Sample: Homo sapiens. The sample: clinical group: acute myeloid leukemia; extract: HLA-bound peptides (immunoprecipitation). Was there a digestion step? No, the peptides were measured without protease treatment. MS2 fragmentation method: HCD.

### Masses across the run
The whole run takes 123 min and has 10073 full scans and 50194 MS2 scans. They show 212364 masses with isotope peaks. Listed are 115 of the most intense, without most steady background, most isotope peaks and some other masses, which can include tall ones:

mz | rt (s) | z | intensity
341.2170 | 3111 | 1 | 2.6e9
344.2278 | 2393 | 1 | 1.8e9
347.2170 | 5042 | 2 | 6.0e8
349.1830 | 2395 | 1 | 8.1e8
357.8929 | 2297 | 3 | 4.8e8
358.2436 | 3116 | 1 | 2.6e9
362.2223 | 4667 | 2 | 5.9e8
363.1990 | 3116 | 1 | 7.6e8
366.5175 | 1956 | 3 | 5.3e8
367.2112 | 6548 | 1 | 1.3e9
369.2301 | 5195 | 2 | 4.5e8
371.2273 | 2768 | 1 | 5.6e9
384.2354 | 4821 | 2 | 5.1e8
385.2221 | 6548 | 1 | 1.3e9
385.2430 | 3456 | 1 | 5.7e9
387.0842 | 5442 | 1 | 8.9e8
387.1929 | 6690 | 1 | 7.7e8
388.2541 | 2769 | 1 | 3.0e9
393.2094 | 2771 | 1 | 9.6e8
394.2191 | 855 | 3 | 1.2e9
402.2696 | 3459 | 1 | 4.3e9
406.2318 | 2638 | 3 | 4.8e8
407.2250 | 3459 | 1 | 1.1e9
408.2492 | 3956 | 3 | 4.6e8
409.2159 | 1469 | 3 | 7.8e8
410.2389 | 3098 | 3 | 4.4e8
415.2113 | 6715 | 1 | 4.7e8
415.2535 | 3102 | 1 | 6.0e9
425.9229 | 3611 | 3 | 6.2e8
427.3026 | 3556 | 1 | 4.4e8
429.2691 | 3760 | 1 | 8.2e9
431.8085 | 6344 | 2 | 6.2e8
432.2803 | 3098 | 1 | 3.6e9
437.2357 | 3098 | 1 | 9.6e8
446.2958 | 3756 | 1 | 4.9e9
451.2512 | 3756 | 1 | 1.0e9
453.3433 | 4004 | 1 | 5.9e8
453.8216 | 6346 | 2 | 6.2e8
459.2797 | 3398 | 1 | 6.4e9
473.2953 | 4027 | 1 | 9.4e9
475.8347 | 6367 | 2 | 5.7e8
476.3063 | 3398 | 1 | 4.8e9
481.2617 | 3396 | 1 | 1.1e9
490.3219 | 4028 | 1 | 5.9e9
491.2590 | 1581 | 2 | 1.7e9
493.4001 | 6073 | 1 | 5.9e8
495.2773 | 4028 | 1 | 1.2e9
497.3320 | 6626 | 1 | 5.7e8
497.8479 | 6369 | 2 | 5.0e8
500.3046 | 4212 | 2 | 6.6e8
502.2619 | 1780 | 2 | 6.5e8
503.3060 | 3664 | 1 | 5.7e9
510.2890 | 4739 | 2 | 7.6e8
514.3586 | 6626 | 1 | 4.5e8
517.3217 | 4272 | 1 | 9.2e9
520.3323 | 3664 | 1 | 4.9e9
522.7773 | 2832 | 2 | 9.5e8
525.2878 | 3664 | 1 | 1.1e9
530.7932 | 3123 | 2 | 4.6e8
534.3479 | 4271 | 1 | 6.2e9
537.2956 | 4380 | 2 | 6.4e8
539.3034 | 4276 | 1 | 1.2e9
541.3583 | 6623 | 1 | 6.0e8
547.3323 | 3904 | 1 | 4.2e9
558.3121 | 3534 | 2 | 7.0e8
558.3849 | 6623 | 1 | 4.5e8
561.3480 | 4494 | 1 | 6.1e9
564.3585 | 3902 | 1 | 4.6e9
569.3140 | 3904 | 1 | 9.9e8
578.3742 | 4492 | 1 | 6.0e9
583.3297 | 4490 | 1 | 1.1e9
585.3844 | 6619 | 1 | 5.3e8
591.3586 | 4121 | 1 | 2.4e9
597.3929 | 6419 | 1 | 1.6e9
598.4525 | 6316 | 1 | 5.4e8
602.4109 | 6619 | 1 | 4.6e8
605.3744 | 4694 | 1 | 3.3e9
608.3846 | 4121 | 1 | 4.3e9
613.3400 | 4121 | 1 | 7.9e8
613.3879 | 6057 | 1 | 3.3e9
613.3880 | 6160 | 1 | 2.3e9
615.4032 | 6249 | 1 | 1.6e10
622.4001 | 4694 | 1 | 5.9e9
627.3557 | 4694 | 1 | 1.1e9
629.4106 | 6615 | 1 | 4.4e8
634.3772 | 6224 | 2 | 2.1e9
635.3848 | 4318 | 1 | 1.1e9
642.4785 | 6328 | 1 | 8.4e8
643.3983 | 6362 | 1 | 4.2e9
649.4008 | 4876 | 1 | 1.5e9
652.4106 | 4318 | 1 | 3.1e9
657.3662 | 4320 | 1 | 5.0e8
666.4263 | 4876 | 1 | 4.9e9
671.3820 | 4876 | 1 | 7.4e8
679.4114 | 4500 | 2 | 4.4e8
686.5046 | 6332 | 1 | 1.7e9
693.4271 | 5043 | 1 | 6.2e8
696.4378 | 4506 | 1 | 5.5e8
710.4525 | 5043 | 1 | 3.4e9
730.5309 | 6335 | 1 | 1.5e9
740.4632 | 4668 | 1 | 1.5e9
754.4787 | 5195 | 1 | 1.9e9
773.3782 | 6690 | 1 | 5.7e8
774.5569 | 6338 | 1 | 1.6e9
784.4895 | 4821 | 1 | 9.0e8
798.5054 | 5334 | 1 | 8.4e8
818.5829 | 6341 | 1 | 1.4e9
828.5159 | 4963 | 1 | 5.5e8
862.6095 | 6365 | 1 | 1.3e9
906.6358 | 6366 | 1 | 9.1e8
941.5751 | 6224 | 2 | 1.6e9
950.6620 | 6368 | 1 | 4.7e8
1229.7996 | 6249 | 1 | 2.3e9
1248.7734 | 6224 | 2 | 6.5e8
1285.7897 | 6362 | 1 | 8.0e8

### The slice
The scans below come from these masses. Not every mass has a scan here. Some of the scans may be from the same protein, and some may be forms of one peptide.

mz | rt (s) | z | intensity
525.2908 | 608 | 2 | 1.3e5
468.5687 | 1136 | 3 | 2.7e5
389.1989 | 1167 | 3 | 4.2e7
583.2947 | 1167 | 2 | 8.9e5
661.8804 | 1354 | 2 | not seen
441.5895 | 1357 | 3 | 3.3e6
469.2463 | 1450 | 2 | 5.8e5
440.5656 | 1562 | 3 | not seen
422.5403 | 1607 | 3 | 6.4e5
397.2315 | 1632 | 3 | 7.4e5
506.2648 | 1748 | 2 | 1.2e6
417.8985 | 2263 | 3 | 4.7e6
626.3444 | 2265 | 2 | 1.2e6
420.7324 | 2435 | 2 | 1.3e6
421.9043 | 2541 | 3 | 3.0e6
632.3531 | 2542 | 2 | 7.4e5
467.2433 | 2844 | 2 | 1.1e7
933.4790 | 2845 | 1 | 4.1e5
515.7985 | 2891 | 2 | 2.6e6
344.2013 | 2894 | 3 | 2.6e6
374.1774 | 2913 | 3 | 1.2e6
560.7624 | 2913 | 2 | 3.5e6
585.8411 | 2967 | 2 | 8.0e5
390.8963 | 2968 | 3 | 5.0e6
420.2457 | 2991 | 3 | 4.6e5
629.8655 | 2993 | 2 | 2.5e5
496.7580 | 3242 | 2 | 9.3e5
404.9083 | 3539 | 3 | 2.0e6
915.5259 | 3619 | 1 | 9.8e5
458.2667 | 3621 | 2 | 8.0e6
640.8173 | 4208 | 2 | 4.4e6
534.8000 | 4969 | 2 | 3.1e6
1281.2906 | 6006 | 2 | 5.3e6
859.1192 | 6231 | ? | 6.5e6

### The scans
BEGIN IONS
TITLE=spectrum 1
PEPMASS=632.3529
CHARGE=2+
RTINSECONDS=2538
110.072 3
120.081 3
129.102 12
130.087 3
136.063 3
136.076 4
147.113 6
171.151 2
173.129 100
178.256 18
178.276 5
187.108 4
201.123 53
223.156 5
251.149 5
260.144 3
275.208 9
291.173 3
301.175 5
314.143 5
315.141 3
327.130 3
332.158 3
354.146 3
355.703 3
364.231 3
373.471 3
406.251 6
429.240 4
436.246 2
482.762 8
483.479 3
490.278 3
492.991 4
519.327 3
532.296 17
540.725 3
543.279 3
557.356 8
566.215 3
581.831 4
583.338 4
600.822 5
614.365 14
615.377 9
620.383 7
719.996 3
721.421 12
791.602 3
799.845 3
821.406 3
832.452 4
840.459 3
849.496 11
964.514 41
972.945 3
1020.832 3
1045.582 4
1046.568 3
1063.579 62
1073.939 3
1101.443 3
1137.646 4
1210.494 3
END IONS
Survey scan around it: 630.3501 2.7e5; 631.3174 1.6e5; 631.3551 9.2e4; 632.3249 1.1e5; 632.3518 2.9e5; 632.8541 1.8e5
Annotation: y1-H2O = 129.102; y1-NH3 = 130.087; y1 = 147.113; a2 = 173.129; b2 = 201.123; internal-MK = 260.144; y2 = 275.208; y3 = 406.251; y8++ = 482.762; y4 = 519.327; y9++ = 532.296; b5 = 543.279; y10++ = 581.831; y5 = 620.383; y6 = 721.421; y7-NH3 = 832.452; b8-H2O = 840.459; y7 = 849.496; y8 = 964.514; y9-H2O = 1045.582; y9-NH3 = 1046.568; y9 = 1063.579
Top hit: TVVDQTTLMKK (firm, 99%)
From: Transformation/transcription domain-associated protein (TRRAP, Q9Y4A5)

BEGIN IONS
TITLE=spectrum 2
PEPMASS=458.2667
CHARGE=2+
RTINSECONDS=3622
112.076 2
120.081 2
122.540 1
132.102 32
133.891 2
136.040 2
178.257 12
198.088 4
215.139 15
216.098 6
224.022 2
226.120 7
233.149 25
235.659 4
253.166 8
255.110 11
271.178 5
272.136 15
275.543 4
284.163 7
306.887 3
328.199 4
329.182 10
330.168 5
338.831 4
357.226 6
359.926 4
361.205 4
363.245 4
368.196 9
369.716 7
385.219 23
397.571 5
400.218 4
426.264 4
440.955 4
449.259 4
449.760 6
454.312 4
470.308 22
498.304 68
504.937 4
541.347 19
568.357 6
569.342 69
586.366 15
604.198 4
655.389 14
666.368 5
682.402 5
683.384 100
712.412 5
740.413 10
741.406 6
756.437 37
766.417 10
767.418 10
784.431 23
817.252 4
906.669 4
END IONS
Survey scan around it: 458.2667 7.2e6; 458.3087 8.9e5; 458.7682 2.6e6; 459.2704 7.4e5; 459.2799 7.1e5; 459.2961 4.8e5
Annotation: y1 = 132.102; internal-NT-H2O = 198.088; y2-H2O = 215.139; internal-NT = 216.098; y2 = 233.149; b2-NH3 = 255.110; b2 = 272.136; y3-H2O = 329.182; y3-NH3 = 330.168; a3 = 357.226; b3-NH3 = 368.196; b3 = 385.219; y4-H2O = 400.218; prec-H2O++ = 449.259; internal-RLIA = 454.312; a4 = 470.308; b4 = 498.304; a5 = 541.347; b5 = 569.342; a6 = 655.389; b6 = 683.384; a7 = 756.437; b7-H2O = 766.417; b7 = 784.431
Top hit: DRLIANTL (firm, 98%)
From: Cap-specific mRNA (nucleoside-2'-O-)-methyltransferase 2 (CMTR2, Q8IYT2)

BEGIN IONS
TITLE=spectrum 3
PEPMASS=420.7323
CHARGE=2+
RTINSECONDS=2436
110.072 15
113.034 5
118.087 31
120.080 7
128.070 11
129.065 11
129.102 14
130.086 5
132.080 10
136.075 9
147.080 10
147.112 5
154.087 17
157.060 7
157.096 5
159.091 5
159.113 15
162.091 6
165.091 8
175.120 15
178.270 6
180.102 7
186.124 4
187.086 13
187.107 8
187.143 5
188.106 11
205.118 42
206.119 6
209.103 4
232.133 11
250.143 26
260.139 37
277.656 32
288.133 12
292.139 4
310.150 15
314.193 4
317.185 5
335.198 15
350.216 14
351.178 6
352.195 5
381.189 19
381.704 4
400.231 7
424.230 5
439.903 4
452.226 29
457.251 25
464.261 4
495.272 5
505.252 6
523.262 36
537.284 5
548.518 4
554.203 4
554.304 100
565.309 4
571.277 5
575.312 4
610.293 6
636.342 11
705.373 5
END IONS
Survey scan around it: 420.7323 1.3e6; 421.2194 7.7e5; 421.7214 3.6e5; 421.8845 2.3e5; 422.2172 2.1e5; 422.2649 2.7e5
Annotation: imm(H) = 110.072; y1 = 118.087; y2-H2O = 187.107; y2 = 205.118; b3-H2O = 292.139; b3 = 310.150; internal-HAAA = 351.178; b4 = 381.189; a5 = 424.230; b5 = 452.226; b6-H2O = 505.252; b6 = 523.262; b7 = 636.342; b8-H2O = 705.373
Top hit: ATHAAALSV (firm, 99%)
From: Splicing factor, proline- and glutamine-rich (SFPQ, P23246)

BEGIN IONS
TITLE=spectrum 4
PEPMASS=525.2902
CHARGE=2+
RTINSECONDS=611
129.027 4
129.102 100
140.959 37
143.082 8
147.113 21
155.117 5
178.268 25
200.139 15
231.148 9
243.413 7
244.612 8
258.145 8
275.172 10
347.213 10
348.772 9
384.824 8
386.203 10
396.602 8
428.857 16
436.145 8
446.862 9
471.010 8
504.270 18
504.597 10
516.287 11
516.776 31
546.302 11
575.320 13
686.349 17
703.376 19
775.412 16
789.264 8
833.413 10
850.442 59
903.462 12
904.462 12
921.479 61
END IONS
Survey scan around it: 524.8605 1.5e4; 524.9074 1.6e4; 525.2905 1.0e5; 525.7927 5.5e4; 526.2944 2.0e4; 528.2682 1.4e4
Annotation: y1-H2O = 129.102; y1 = 147.113; b2 = 200.139; y2-NH3 = 258.145; y2 = 275.172; b3 = 347.213; y3-NH3 = 386.203; y4 = 504.270; prec-H2O++ = 516.287; prec-NH3++ = 516.776; b5 = 546.302; y5 = 575.320; y6-NH3 = 686.349; y6 = 703.376; b7 = 775.412; y7-NH3 = 833.413; y7 = 850.442; b8 = 903.462; y8-NH3 = 904.462; y8 = 921.479
Top hit: KAFQATQQK (firm, 99%)
From: Histone-lysine N-methyltransferase SETD7 (SETD7, Q8WTS6)

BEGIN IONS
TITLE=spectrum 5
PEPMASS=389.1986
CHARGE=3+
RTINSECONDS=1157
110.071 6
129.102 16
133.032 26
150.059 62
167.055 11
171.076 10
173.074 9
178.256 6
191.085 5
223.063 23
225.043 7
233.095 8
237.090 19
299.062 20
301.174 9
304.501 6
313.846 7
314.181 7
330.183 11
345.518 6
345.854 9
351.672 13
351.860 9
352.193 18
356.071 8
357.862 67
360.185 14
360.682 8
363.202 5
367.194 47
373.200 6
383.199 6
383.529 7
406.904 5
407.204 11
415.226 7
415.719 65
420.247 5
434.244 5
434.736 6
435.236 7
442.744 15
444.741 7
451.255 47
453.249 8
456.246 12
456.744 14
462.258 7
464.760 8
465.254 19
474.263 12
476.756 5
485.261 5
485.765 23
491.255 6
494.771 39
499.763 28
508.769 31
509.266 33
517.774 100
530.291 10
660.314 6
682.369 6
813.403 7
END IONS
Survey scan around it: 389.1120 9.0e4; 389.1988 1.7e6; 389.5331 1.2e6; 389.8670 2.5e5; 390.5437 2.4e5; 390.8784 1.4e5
Annotation: y1 = 150.059; a2 = 233.095; y2 = 237.090; y8+++ = 345.518; b5++ = 351.672; prec-H2O+++ = 383.199; b6-NH3++ = 407.204; b6++ = 415.719; y7-NH3++ = 444.741; y7++ = 453.249; b7-H2O++ = 456.246; b7-NH3++ = 456.744; b7++ = 465.254; b8-H2O++ = 499.763; b8++ = 508.769; y8-NH3++ = 509.266; y8++ = 517.774; b6-NH3 = 813.403
Top hit: MERERKVSM (firm, 99%)
From: Casein kinase I isoform delta (CSNK1D, P48730)

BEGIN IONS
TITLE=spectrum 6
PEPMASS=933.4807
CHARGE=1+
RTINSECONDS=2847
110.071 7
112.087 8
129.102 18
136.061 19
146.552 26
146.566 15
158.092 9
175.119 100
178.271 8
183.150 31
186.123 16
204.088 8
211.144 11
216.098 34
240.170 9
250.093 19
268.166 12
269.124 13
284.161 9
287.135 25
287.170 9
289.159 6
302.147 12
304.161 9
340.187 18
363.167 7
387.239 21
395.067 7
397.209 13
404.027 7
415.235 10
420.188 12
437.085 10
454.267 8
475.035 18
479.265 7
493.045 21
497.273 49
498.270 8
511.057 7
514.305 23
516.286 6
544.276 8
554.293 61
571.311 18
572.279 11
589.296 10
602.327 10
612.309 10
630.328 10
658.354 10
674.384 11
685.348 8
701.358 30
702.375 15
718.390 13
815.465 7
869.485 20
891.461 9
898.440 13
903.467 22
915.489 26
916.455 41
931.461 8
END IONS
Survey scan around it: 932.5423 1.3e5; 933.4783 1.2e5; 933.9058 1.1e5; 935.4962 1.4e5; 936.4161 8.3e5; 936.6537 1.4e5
Annotation: imm(R-NH3) = 112.087; y1 = 175.119; b2 = 216.098; internal-GPI = 268.166; y2 = 304.161; internal-PIE = 340.187; b3 = 363.167; internal-GPIE = 397.209; internal-FGPI = 415.235; b4 = 420.188; y4-NH3 = 497.273; y4 = 514.305; y5-NH3 = 554.293; y5 = 571.311; a6 = 602.327; b6-H2O = 612.309; b6 = 630.328; y6-NH3 = 701.358; y6 = 718.390; prec-NH3 = 916.455
Top hit: SQFGPIER (firm, 99%)
From: Splicing factor, proline- and glutamine-rich (SFPQ, P23246)

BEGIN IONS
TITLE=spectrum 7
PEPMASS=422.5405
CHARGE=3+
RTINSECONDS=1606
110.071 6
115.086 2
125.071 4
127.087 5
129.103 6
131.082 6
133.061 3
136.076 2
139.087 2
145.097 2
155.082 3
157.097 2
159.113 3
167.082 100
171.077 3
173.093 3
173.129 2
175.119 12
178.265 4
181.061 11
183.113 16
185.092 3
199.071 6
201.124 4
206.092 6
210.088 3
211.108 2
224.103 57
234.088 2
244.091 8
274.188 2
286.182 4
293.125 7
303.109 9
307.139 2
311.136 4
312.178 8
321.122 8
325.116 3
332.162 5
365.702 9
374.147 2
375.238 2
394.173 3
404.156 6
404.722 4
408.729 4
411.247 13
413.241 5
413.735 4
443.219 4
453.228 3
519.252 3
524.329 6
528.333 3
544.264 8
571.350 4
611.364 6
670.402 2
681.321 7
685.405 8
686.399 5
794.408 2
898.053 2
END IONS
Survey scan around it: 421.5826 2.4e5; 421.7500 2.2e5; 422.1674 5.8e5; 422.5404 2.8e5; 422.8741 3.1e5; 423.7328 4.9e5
Annotation: imm(H) = 110.071; y1 = 175.119; a2 = 201.124; b2-H2O = 211.108; y5-H2O++ = 332.162; y3 = 443.219; y7-NH3++ = 453.228; y8++ = 519.252; y4 = 544.264; y5 = 681.321; y6 = 794.408
Top hit: EVDQIHTHMR (good, 90%)
From: Transformation/transcription domain-associated protein (TRRAP, Q9Y4A5)

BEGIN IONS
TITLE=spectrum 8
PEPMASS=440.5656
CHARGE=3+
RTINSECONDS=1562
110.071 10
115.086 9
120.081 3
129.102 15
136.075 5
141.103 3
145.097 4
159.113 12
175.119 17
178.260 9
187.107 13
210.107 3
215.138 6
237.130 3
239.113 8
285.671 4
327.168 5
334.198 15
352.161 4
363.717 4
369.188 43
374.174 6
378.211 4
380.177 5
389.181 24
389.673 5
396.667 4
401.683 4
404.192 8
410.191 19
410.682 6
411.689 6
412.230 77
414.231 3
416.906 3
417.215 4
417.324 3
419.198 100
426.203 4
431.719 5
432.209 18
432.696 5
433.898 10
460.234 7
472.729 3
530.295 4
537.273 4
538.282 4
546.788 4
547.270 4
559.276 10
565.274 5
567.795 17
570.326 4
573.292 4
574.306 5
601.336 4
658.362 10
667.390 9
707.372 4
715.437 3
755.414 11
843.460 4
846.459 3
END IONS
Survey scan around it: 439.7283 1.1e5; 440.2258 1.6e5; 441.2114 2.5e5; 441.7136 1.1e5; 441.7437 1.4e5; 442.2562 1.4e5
Annotation: imm(H) = 110.071; y1 = 175.119; b4-H2O++ = 210.107; b2 = 239.113; internal-PTQ = 327.168; y7++ = 378.211; y3 = 417.215; b4-H2O = 419.198; y4 = 530.295; b5-H2O = 547.270; b5 = 565.274; b11++ = 573.292; y5 = 601.336; y6 = 658.362; y7 = 755.414
Top hit: HTPTQPGALNQR (firm, 99%)
From: Basement membrane-specific heparan sulfate proteoglycan core protein (HSPG2, P98160)

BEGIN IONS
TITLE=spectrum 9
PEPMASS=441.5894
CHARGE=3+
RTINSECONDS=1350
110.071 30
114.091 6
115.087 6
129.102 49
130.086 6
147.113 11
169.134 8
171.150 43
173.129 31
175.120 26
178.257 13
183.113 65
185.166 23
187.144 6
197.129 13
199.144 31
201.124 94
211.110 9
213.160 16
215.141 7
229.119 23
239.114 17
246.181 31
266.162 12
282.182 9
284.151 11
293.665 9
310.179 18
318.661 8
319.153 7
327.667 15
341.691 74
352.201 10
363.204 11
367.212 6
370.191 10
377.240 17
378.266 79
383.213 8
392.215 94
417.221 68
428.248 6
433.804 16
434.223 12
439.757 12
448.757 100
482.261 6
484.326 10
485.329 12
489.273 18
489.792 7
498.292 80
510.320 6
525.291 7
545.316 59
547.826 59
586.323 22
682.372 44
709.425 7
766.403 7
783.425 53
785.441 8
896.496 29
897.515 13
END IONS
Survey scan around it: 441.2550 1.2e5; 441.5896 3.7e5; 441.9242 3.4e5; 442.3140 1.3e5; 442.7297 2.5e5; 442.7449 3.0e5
Annotation: imm(H) = 110.071; internal-VV-CO = 171.150; y1 = 175.120; internal-VI-CO = 185.166; internal-IT-CO = 187.144; internal-IT-H2O = 197.129; internal-VV = 199.144; a2 = 201.124; b2-H2O = 211.110; internal-VI = 213.160; internal-IT = 215.141; b2 = 229.119; internal-TH = 239.114; internal-HK = 266.162; b3-H2O = 310.179; y6++ = 341.691; internal-ITH = 352.201; internal-THK = 367.212; y7-H2O++ = 383.213; y7++ = 392.215; y4 = 417.221; y8++ = 448.757; y9++ = 498.292; y5 = 545.316; y10++ = 547.826; y6 = 682.372; y7-NH3 = 766.403; y7 = 783.425
Top hit: EVVVITHKGGQR (firm, 99%)
From: Transformation/transcription domain-associated protein (TRRAP, Q9Y4A5)

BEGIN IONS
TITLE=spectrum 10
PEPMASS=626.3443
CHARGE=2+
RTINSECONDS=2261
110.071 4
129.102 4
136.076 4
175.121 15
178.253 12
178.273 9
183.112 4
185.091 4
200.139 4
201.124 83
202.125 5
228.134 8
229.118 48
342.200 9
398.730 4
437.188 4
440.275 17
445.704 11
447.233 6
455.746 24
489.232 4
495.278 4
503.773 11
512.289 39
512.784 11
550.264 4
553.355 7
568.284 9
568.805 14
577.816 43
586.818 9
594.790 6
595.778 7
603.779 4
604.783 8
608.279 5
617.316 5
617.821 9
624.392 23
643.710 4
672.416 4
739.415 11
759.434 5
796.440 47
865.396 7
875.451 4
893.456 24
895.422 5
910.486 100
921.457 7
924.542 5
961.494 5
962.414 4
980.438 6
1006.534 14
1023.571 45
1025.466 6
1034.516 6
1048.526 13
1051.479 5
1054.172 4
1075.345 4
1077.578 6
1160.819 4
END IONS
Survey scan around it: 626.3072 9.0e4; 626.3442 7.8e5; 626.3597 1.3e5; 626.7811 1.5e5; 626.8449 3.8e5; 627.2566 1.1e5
Annotation: imm(H) = 110.071; y1 = 175.121; internal-IN-CO = 200.139; a2 = 201.124; a2 isotope = 202.125; internal-IN = 228.134; b2 = 229.118; b3 = 342.200; y7++ = 398.730; y3 = 440.275; y8-NH3++ = 447.233; y8++ = 455.746; y9-NH3++ = 503.773; y9++ = 512.289; y4 = 553.355; prec-NH3++ = 617.821; y5 = 624.392; y6 = 739.415; y7 = 796.440; y8-NH3 = 893.456; y8 = 910.486; y9-NH3 = 1006.534; y9 = 1023.571; b10 = 1077.578
Top hit: DIINGDAIHKR (firm, 99%)
From: Protein SCAI (SCAI, Q8N9R8)

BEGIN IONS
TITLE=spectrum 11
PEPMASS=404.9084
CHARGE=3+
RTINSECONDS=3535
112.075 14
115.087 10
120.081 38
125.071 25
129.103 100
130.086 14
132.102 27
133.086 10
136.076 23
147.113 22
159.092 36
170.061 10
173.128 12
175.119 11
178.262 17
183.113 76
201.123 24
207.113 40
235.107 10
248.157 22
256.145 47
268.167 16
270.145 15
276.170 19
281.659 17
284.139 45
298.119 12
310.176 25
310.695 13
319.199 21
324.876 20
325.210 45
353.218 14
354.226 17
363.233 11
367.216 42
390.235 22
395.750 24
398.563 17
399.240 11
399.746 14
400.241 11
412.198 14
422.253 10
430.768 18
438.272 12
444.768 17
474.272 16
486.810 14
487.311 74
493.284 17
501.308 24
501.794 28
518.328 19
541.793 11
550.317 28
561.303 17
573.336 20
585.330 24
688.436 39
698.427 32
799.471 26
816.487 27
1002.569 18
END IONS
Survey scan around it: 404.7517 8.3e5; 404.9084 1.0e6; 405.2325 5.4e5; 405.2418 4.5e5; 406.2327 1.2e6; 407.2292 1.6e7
Annotation: y1-H2O = 129.103; y1-NH3 = 130.086; y1 = 147.113; imm(W) = 159.092; y2 = 248.157; y3 = 319.199; y10+++ = 367.216; y4 = 390.235; prec-NH3+++ = 399.240; y8-H2O++ = 399.746; y8-NH3++ = 400.241; internal-PWQ = 412.198; b9-H2O++ = 474.272; y9-NH3++ = 493.284; y5-NH3 = 501.308; y9++ = 501.794; y5 = 518.328; y10-NH3++ = 541.793; y10++ = 550.317; y7 = 688.436; y8-NH3 = 799.471; y8 = 816.487; y9 = 1002.569
Top hit: LPWQGLKAATK (firm, 99%)
From: Casein kinase I isoform delta (CSNK1D, P48730) (or a close relative)

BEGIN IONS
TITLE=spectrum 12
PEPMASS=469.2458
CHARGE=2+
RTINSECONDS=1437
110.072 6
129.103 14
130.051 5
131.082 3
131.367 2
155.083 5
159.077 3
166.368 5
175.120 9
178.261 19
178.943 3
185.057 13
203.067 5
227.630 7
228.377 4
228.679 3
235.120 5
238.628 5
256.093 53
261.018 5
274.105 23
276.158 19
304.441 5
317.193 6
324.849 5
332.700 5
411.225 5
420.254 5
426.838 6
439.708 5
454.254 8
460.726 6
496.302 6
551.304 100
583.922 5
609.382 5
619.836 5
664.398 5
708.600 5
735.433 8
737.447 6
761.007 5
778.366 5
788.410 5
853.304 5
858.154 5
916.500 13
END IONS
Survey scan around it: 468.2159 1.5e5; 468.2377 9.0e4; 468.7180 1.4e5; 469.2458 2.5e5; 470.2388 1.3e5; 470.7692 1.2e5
Annotation: imm(H) = 110.072; internal-SA-CO = 131.082; internal-SA = 159.077; y1 = 175.120; b2-H2O = 185.057; b2 = 203.067; y4++ = 227.630; internal-PH = 235.120; b3-H2O = 256.093; b3 = 274.105; y5++ = 276.158; y3 = 317.193; y6++ = 332.700; y4 = 454.254; y5 = 551.304; y6 = 664.398; y7 = 735.433
Top hit: DSALPHAAR (firm, 99%)
From: E3 ubiquitin-protein ligase makorin-3 (MKRN3, Q13064)

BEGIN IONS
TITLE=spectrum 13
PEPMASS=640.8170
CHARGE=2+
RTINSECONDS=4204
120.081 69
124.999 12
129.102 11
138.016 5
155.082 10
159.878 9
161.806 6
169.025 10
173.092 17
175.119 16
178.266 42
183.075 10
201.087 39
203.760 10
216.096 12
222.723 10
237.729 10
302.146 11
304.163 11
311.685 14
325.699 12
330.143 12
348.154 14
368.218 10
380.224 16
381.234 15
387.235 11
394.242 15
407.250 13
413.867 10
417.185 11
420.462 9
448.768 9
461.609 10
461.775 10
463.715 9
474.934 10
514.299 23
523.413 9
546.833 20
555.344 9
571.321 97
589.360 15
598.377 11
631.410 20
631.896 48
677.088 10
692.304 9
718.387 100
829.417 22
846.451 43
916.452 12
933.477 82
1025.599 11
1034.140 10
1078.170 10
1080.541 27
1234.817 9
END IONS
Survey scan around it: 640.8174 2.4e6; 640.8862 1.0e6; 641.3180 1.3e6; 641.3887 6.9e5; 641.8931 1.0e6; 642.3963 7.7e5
Relative to scan 6, this peptide measures about 347.15 Da heavier. Shared peaks include scan 6's y1, y2, y4, y5 and y6.
Annotation: imm(F) = 120.081; internal-GP = 155.082; a2 = 173.092; y1 = 175.119; b2-H2O = 183.075; b2 = 201.087; internal-SQ = 216.096; y2 = 304.163; b3-H2O = 330.143; b3 = 348.154; y4 = 514.299; y5 = 571.321; b6-H2O = 692.304; y6 = 718.387; y7-NH3 = 829.417; y7 = 846.451; y8-NH3 = 916.452; y8 = 933.477; y9 = 1080.541
Top hit: EAFSQFGPIER (firm, 99%)
From: Splicing factor, proline- and glutamine-rich (SFPQ, P23246)

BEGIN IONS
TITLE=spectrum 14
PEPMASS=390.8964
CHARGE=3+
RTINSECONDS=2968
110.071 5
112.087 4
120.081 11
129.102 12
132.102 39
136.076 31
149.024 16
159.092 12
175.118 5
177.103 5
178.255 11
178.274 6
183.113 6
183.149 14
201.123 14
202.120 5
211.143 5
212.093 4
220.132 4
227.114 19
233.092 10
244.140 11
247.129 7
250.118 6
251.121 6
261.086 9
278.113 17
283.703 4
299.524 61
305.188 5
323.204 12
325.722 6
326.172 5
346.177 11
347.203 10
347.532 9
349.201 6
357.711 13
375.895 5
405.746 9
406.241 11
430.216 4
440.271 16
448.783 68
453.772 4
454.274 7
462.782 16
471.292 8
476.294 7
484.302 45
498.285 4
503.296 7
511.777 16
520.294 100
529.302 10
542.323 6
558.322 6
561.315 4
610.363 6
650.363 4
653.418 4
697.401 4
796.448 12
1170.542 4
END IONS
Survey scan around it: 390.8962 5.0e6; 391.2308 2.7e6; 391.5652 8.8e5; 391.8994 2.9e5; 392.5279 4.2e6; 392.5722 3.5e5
Annotation: imm(R-NH3) = 112.087; y1 = 132.102; imm(W) = 159.092; b2-NH3 = 227.114; b2 = 244.140; y2 = 247.129; internal-PID = 326.172; b5-NH3++ = 349.201; b5++ = 357.711; b6++ = 406.241; b3 = 430.216; b7-H2O++ = 453.772; b7-NH3++ = 454.274; b7++ = 462.782; b8-NH3++ = 511.777; b8++ = 520.294; y8++ = 542.323; b4 = 558.322; b5-NH3 = 697.401
Top hit: SRWKRPIDL (firm, 99%)
From: Glutamate receptor ionotropic, NMDA 2D (GRIN2D, O15399)

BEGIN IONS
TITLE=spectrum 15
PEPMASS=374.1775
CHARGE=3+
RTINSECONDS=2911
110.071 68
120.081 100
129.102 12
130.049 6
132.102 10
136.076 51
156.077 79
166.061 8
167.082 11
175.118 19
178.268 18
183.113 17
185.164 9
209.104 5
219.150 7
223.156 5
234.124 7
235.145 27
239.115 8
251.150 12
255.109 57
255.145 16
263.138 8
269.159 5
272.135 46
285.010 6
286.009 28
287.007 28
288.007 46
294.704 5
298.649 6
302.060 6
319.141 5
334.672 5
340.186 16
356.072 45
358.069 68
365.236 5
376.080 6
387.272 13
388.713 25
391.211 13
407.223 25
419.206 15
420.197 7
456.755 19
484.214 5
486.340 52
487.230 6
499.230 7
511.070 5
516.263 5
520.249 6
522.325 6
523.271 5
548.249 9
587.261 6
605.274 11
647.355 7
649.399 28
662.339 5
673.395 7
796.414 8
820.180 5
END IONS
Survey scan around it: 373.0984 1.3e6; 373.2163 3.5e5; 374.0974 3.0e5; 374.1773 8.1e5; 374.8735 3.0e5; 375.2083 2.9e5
Annotation: imm(H) = 110.071; imm(F) = 120.081; y1 = 156.077; b2-NH3 = 255.109; y2 = 255.145; b2 = 272.135; internal-GNF = 319.141; a3 = 391.211; b3 = 419.206; y4-NH3 = 499.230; y4 = 516.263; b4 = 548.249; b5-H2O = 587.261; b5 = 605.274
Top hit: DRFEGNFVH (firm, 99%)
From: Histone-lysine N-methyltransferase SETD7 (SETD7, Q8WTS6)

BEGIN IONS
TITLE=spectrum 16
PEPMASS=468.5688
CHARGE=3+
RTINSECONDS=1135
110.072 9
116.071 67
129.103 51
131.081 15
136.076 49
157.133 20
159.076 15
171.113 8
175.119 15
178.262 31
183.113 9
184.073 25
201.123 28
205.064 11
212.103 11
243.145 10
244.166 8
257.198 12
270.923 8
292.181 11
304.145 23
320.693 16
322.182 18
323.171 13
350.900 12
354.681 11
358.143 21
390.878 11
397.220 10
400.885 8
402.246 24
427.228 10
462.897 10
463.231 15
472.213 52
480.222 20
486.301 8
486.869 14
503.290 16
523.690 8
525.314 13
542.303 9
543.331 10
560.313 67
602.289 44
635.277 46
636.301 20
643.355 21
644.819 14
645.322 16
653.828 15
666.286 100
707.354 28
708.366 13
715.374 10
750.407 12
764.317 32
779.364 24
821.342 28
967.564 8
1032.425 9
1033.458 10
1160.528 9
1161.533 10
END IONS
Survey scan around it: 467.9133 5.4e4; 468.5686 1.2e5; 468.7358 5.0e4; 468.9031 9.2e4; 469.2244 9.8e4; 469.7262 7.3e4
Annotation: y1 = 116.071; imm(Y) = 136.076; y2 = 244.166; y5++ = 292.181; y6++ = 320.693; internal-GPNK = 397.220; prec-NH3+++ = 462.897; prec-NH3+++ isotope = 463.231; b4 = 472.213; y4 = 486.301; b5 = 635.277; b11-NH3++ = 636.301; b11++ = 644.819; b11++ isotope = 645.322; b6 = 764.317; b7 = 821.342; b9 = 1032.425; b10 = 1160.528; b10 isotope = 1161.533
Top hit: GREEYEGPNKKP (firm, 99%)
From: Splicing factor, proline- and glutamine-rich (SFPQ, P23246)

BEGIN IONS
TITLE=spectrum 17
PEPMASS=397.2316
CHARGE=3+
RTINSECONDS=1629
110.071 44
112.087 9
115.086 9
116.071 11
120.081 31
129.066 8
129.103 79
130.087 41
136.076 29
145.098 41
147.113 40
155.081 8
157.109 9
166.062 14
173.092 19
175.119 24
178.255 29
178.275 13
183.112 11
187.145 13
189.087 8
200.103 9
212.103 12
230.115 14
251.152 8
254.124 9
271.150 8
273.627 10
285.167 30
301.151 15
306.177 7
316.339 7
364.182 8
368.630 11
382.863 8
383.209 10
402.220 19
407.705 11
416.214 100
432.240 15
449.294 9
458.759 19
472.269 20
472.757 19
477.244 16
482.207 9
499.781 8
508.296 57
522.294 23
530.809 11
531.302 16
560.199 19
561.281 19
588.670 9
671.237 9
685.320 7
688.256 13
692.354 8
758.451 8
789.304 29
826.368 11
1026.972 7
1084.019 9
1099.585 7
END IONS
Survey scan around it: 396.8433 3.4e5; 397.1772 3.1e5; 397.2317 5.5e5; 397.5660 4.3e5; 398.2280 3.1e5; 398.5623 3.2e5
Annotation: imm(R-NH3) = 112.087; imm(F) = 120.081; y1-H2O = 129.103; y1-NH3 = 130.087; y1 = 147.113; b2 = 285.167; b6-NH3++ = 407.705; b6++ = 416.214; b3 = 432.240; b7++ = 472.757; b8++ = 522.294; b4 = 561.281; y6 = 758.451
Top hit: RQFENRIVK (firm, 99%)
From: E3 ubiquitin-protein ligase makorin-3 (MKRN3, Q13064)

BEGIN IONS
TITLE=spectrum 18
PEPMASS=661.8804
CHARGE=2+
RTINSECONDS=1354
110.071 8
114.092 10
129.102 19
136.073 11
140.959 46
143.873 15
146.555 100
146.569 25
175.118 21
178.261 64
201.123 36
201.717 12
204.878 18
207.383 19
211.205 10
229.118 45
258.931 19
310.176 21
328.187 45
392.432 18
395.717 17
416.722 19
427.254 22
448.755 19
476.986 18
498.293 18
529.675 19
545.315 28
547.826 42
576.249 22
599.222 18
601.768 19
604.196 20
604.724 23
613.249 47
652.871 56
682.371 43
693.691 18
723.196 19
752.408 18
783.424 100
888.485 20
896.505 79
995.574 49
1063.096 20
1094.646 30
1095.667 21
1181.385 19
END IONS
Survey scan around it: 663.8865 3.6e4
Same neutral mass as scan 9, at another charge and at about the same time. Recurring here: scan 9's b2, y1, y5, y6, y7, y8++, y9++ and y10++.
Annotation: imm(H) = 110.071; y1 = 175.118; a2 = 201.123; b2 = 229.118; b3-H2O = 310.176; b3 = 328.187; b4 = 427.254; y8++ = 448.755; y9++ = 498.293; y5 = 545.315; y10++ = 547.826; prec-H2O++ = 652.871; y6 = 682.371; y7 = 783.424; y8 = 896.505; y9 = 995.574; y10 = 1094.646
Top hit: EVVVITHKGGQR (firm, 99%)
From: Transformation/transcription domain-associated protein (TRRAP, Q9Y4A5)

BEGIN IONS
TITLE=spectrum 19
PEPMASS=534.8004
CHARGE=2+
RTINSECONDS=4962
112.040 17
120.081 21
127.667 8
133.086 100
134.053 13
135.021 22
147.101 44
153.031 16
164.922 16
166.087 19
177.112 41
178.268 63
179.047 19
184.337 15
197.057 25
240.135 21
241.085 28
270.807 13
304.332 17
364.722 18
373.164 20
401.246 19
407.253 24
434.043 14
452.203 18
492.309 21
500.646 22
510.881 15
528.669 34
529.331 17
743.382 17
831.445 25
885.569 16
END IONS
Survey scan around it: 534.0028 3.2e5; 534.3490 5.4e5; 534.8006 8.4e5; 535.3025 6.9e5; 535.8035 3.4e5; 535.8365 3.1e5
Annotation: -
Top hit: no peptide assigned

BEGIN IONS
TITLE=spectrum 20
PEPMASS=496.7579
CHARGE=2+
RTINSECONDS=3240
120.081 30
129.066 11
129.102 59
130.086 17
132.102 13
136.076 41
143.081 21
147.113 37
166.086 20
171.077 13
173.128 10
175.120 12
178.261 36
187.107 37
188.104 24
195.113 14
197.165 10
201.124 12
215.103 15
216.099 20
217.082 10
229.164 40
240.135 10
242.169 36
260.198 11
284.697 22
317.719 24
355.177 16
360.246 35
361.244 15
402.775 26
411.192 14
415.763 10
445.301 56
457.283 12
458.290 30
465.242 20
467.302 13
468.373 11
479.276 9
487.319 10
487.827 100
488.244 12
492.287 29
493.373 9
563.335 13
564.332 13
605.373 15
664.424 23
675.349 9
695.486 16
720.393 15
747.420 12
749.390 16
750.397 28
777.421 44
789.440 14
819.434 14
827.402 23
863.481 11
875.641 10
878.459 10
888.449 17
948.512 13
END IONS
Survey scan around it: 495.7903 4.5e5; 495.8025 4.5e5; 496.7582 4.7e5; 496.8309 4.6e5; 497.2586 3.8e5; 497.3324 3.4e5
Annotation: y1-H2O = 129.102; y1-NH3 = 130.086; y1 = 147.113; a2 = 188.104; b2 = 216.099; y2 = 260.198; y3 = 361.244; prec-NH3++ = 488.244; y4 = 492.287; y5 = 605.373; y6 = 720.393; y7 = 777.421; y8 = 878.459
Top hit: NTGDIMTLK (firm, 99%)
From: Cap-specific mRNA (nucleoside-2'-O-)-methyltransferase 2 (CMTR2, Q8IYT2)

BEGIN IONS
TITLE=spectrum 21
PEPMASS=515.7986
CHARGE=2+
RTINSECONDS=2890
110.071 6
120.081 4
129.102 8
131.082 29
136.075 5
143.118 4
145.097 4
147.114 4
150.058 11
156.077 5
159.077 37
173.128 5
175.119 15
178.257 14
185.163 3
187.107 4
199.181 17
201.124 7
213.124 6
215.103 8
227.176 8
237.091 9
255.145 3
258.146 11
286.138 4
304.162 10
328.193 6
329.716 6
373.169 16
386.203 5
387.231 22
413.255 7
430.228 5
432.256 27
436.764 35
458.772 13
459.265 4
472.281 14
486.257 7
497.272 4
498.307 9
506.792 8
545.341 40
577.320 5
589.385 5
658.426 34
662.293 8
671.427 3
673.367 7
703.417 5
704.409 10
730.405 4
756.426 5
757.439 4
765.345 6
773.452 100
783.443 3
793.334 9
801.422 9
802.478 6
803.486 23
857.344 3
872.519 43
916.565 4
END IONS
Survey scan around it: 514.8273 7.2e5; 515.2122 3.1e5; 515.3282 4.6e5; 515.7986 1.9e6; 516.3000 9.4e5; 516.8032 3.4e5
Annotation: a2 = 131.082; b2 = 159.077; y1 = 175.119; internal-VD-CO = 187.107; internal-LI-CO = 199.181; internal-VD = 215.103; internal-LI = 227.176; b3 = 258.146; internal-AVD = 286.138; y2 = 304.162; y5++ = 329.716; b4 = 373.169; y6++ = 387.231; y3 = 432.256; y7++ = 436.764; y8++ = 472.281; b5 = 486.257; prec-H2O++ = 506.792; y4 = 545.341; y5 = 658.426; y6-NH3 = 756.426; y6 = 773.452; y7 = 872.519
Top hit: SAVDLIKER (firm, 99%)
From: Mitochondrial fission regulator 1 (MTFR1, Q15390)

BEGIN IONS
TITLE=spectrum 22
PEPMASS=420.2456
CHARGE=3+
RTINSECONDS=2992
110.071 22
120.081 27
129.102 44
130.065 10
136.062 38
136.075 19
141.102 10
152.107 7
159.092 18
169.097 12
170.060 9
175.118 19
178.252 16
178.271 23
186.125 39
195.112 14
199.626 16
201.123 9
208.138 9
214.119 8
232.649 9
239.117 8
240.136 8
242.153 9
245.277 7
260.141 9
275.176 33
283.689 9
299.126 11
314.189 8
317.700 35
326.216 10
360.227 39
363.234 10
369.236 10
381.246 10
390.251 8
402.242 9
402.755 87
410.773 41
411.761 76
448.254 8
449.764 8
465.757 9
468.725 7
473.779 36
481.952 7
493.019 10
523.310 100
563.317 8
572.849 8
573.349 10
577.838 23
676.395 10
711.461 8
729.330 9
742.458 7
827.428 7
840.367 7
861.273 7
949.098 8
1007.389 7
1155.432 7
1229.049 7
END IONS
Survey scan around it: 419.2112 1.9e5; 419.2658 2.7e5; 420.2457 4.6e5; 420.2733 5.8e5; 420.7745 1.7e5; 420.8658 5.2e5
Annotation: y1 = 175.118; a2 = 186.125; b2 = 214.119; y8++ = 473.779; y9++ = 523.310; y5 = 563.317; y10++ = 572.849; y10++ isotope = 573.349; y6 = 676.395
Top hit: NVVNRLTSVTR (firm, 99%)
From: Transformation/transcription domain-associated protein (TRRAP, Q9Y4A5)

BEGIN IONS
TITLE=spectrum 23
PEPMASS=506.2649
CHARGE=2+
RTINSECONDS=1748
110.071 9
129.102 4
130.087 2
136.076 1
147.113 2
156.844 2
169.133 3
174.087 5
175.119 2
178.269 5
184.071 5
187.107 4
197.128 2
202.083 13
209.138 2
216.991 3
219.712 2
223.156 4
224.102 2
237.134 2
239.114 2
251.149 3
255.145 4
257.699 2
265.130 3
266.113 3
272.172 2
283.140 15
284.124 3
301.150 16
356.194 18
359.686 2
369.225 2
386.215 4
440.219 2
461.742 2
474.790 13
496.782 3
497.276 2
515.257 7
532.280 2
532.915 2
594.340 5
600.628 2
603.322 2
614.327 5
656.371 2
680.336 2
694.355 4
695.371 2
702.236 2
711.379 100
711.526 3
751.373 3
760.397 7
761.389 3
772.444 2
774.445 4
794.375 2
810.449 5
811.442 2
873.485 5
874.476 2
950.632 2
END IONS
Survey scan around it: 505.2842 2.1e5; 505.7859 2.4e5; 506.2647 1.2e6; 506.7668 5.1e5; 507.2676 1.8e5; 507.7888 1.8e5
Annotation: internal-VP-CO = 169.133; a2 = 174.087; y1 = 175.119; b2-H2O = 184.071; internal-SV = 187.107; internal-VP = 197.128; b2 = 202.083; y2-NH3 = 255.145; y2 = 272.172; b3-H2O = 283.140; b3-NH3 = 284.124; b3 = 301.150; y6++ = 356.194; y3 = 386.215; b5 = 497.276; y4 = 515.257; y5 = 614.327; y6-NH3 = 694.355; y6 = 711.379; y7 = 810.449
Top hit: NSVPVENPR (firm, 99%)
From: Glutamate receptor ionotropic, NMDA 2D (GRIN2D, O15399)

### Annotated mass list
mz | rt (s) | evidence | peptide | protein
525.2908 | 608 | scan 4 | KAFQATQQK | SETD7
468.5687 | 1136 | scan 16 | GREEYEGPNKKP | SFPQ
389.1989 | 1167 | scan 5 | MERERKVSM | CSNK1D
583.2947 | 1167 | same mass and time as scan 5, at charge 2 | MERERKVSM | CSNK1D
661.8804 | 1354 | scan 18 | EVVVITHKGGQR | TRRAP
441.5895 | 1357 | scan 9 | EVVVITHKGGQR | TRRAP
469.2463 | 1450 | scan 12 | DSALPHAAR | MKRN3
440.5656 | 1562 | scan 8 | HTPTQPGALNQR | HSPG2
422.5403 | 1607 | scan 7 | EVDQIHTHMR | TRRAP
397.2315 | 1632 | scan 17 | RQFENRIVK | MKRN3
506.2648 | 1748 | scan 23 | NSVPVENPR | GRIN2D
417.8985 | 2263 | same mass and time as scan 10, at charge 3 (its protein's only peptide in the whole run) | DIINGDAIHKR | SCAI (rests on one peptide)
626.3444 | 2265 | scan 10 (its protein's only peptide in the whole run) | DIINGDAIHKR | SCAI (rests on one peptide)
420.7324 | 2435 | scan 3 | ATHAAALSV | SFPQ
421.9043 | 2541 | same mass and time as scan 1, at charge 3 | TVVDQTTLMKK | TRRAP
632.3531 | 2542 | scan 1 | TVVDQTTLMKK | TRRAP
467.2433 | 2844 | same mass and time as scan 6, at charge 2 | SQFGPIER | SFPQ
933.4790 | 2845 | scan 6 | SQFGPIER | SFPQ
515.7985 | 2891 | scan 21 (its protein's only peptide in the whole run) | SAVDLIKER | MTFR1 (rests on one peptide)
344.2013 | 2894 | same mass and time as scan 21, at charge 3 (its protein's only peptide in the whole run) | SAVDLIKER | MTFR1 (rests on one peptide)
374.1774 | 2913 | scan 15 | DRFEGNFVH | SETD7
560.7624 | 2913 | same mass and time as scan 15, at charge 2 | DRFEGNFVH | SETD7
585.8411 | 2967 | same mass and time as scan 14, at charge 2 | SRWKRPIDL | GRIN2D
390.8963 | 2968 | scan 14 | SRWKRPIDL | GRIN2D
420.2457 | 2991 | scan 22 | NVVNRLTSVTR | TRRAP
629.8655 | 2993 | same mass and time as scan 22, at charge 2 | NVVNRLTSVTR | TRRAP
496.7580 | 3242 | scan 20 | NTGDIMTLK | CMTR2
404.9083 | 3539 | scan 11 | LPWQGLKAATK | CSNK1D (or a close relative)
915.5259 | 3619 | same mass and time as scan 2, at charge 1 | DRLIANTL | CMTR2
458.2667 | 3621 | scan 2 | DRLIANTL | CMTR2
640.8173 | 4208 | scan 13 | EAFSQFGPIER | SFPQ
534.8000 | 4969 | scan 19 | unknown | -
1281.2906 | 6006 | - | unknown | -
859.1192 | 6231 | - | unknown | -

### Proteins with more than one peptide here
- Scans 1, 7, 9, 18 and 22: 4 peptides of Transformation/transcription domain-associated protein (TRRAP, Q9Y4A5). These scans cover residues 10-20, 1419-1428, 1443-1453 and 1476-1487 of its 3859 residues.
- Scans 2 and 20: 2 peptides of Cap-specific mRNA (nucleoside-2'-O-)-methyltransferase 2 (CMTR2, Q8IYT2). These scans cover residues 190-197 and 206-214 of its 770 residues.
- Scans 3, 6, 13 and 16: 4 peptides of Splicing factor, proline- and glutamine-rich (SFPQ, P23246). These scans cover residues 367-375, 389-399 and 694-705 of its 707 residues.
- Scans 4 and 15: 2 peptides of Histone-lysine N-methyltransferase SETD7 (SETD7, Q8WTS6). These scans cover residues 34-42 and 358-366 of its 366 residues.
- Scans 5 and 11: 2 peptides of Casein kinase I isoform delta (CSNK1D, P48730). These scans cover residues 211-221 and 363-371 of its 415 residues. 1 of the peptides could also come from a close relative.
- Scans 12 and 17: 2 peptides of E3 ubiquitin-protein ligase makorin-3 (MKRN3, Q13064). These scans cover residues 45-53 and 351-359 of its 507 residues.
- Scans 14 and 23: 2 peptides of Glutamate receptor ionotropic, NMDA 2D (GRIN2D, O15399). These scans cover residues 643-651 and 797-805 of its 1336 residues.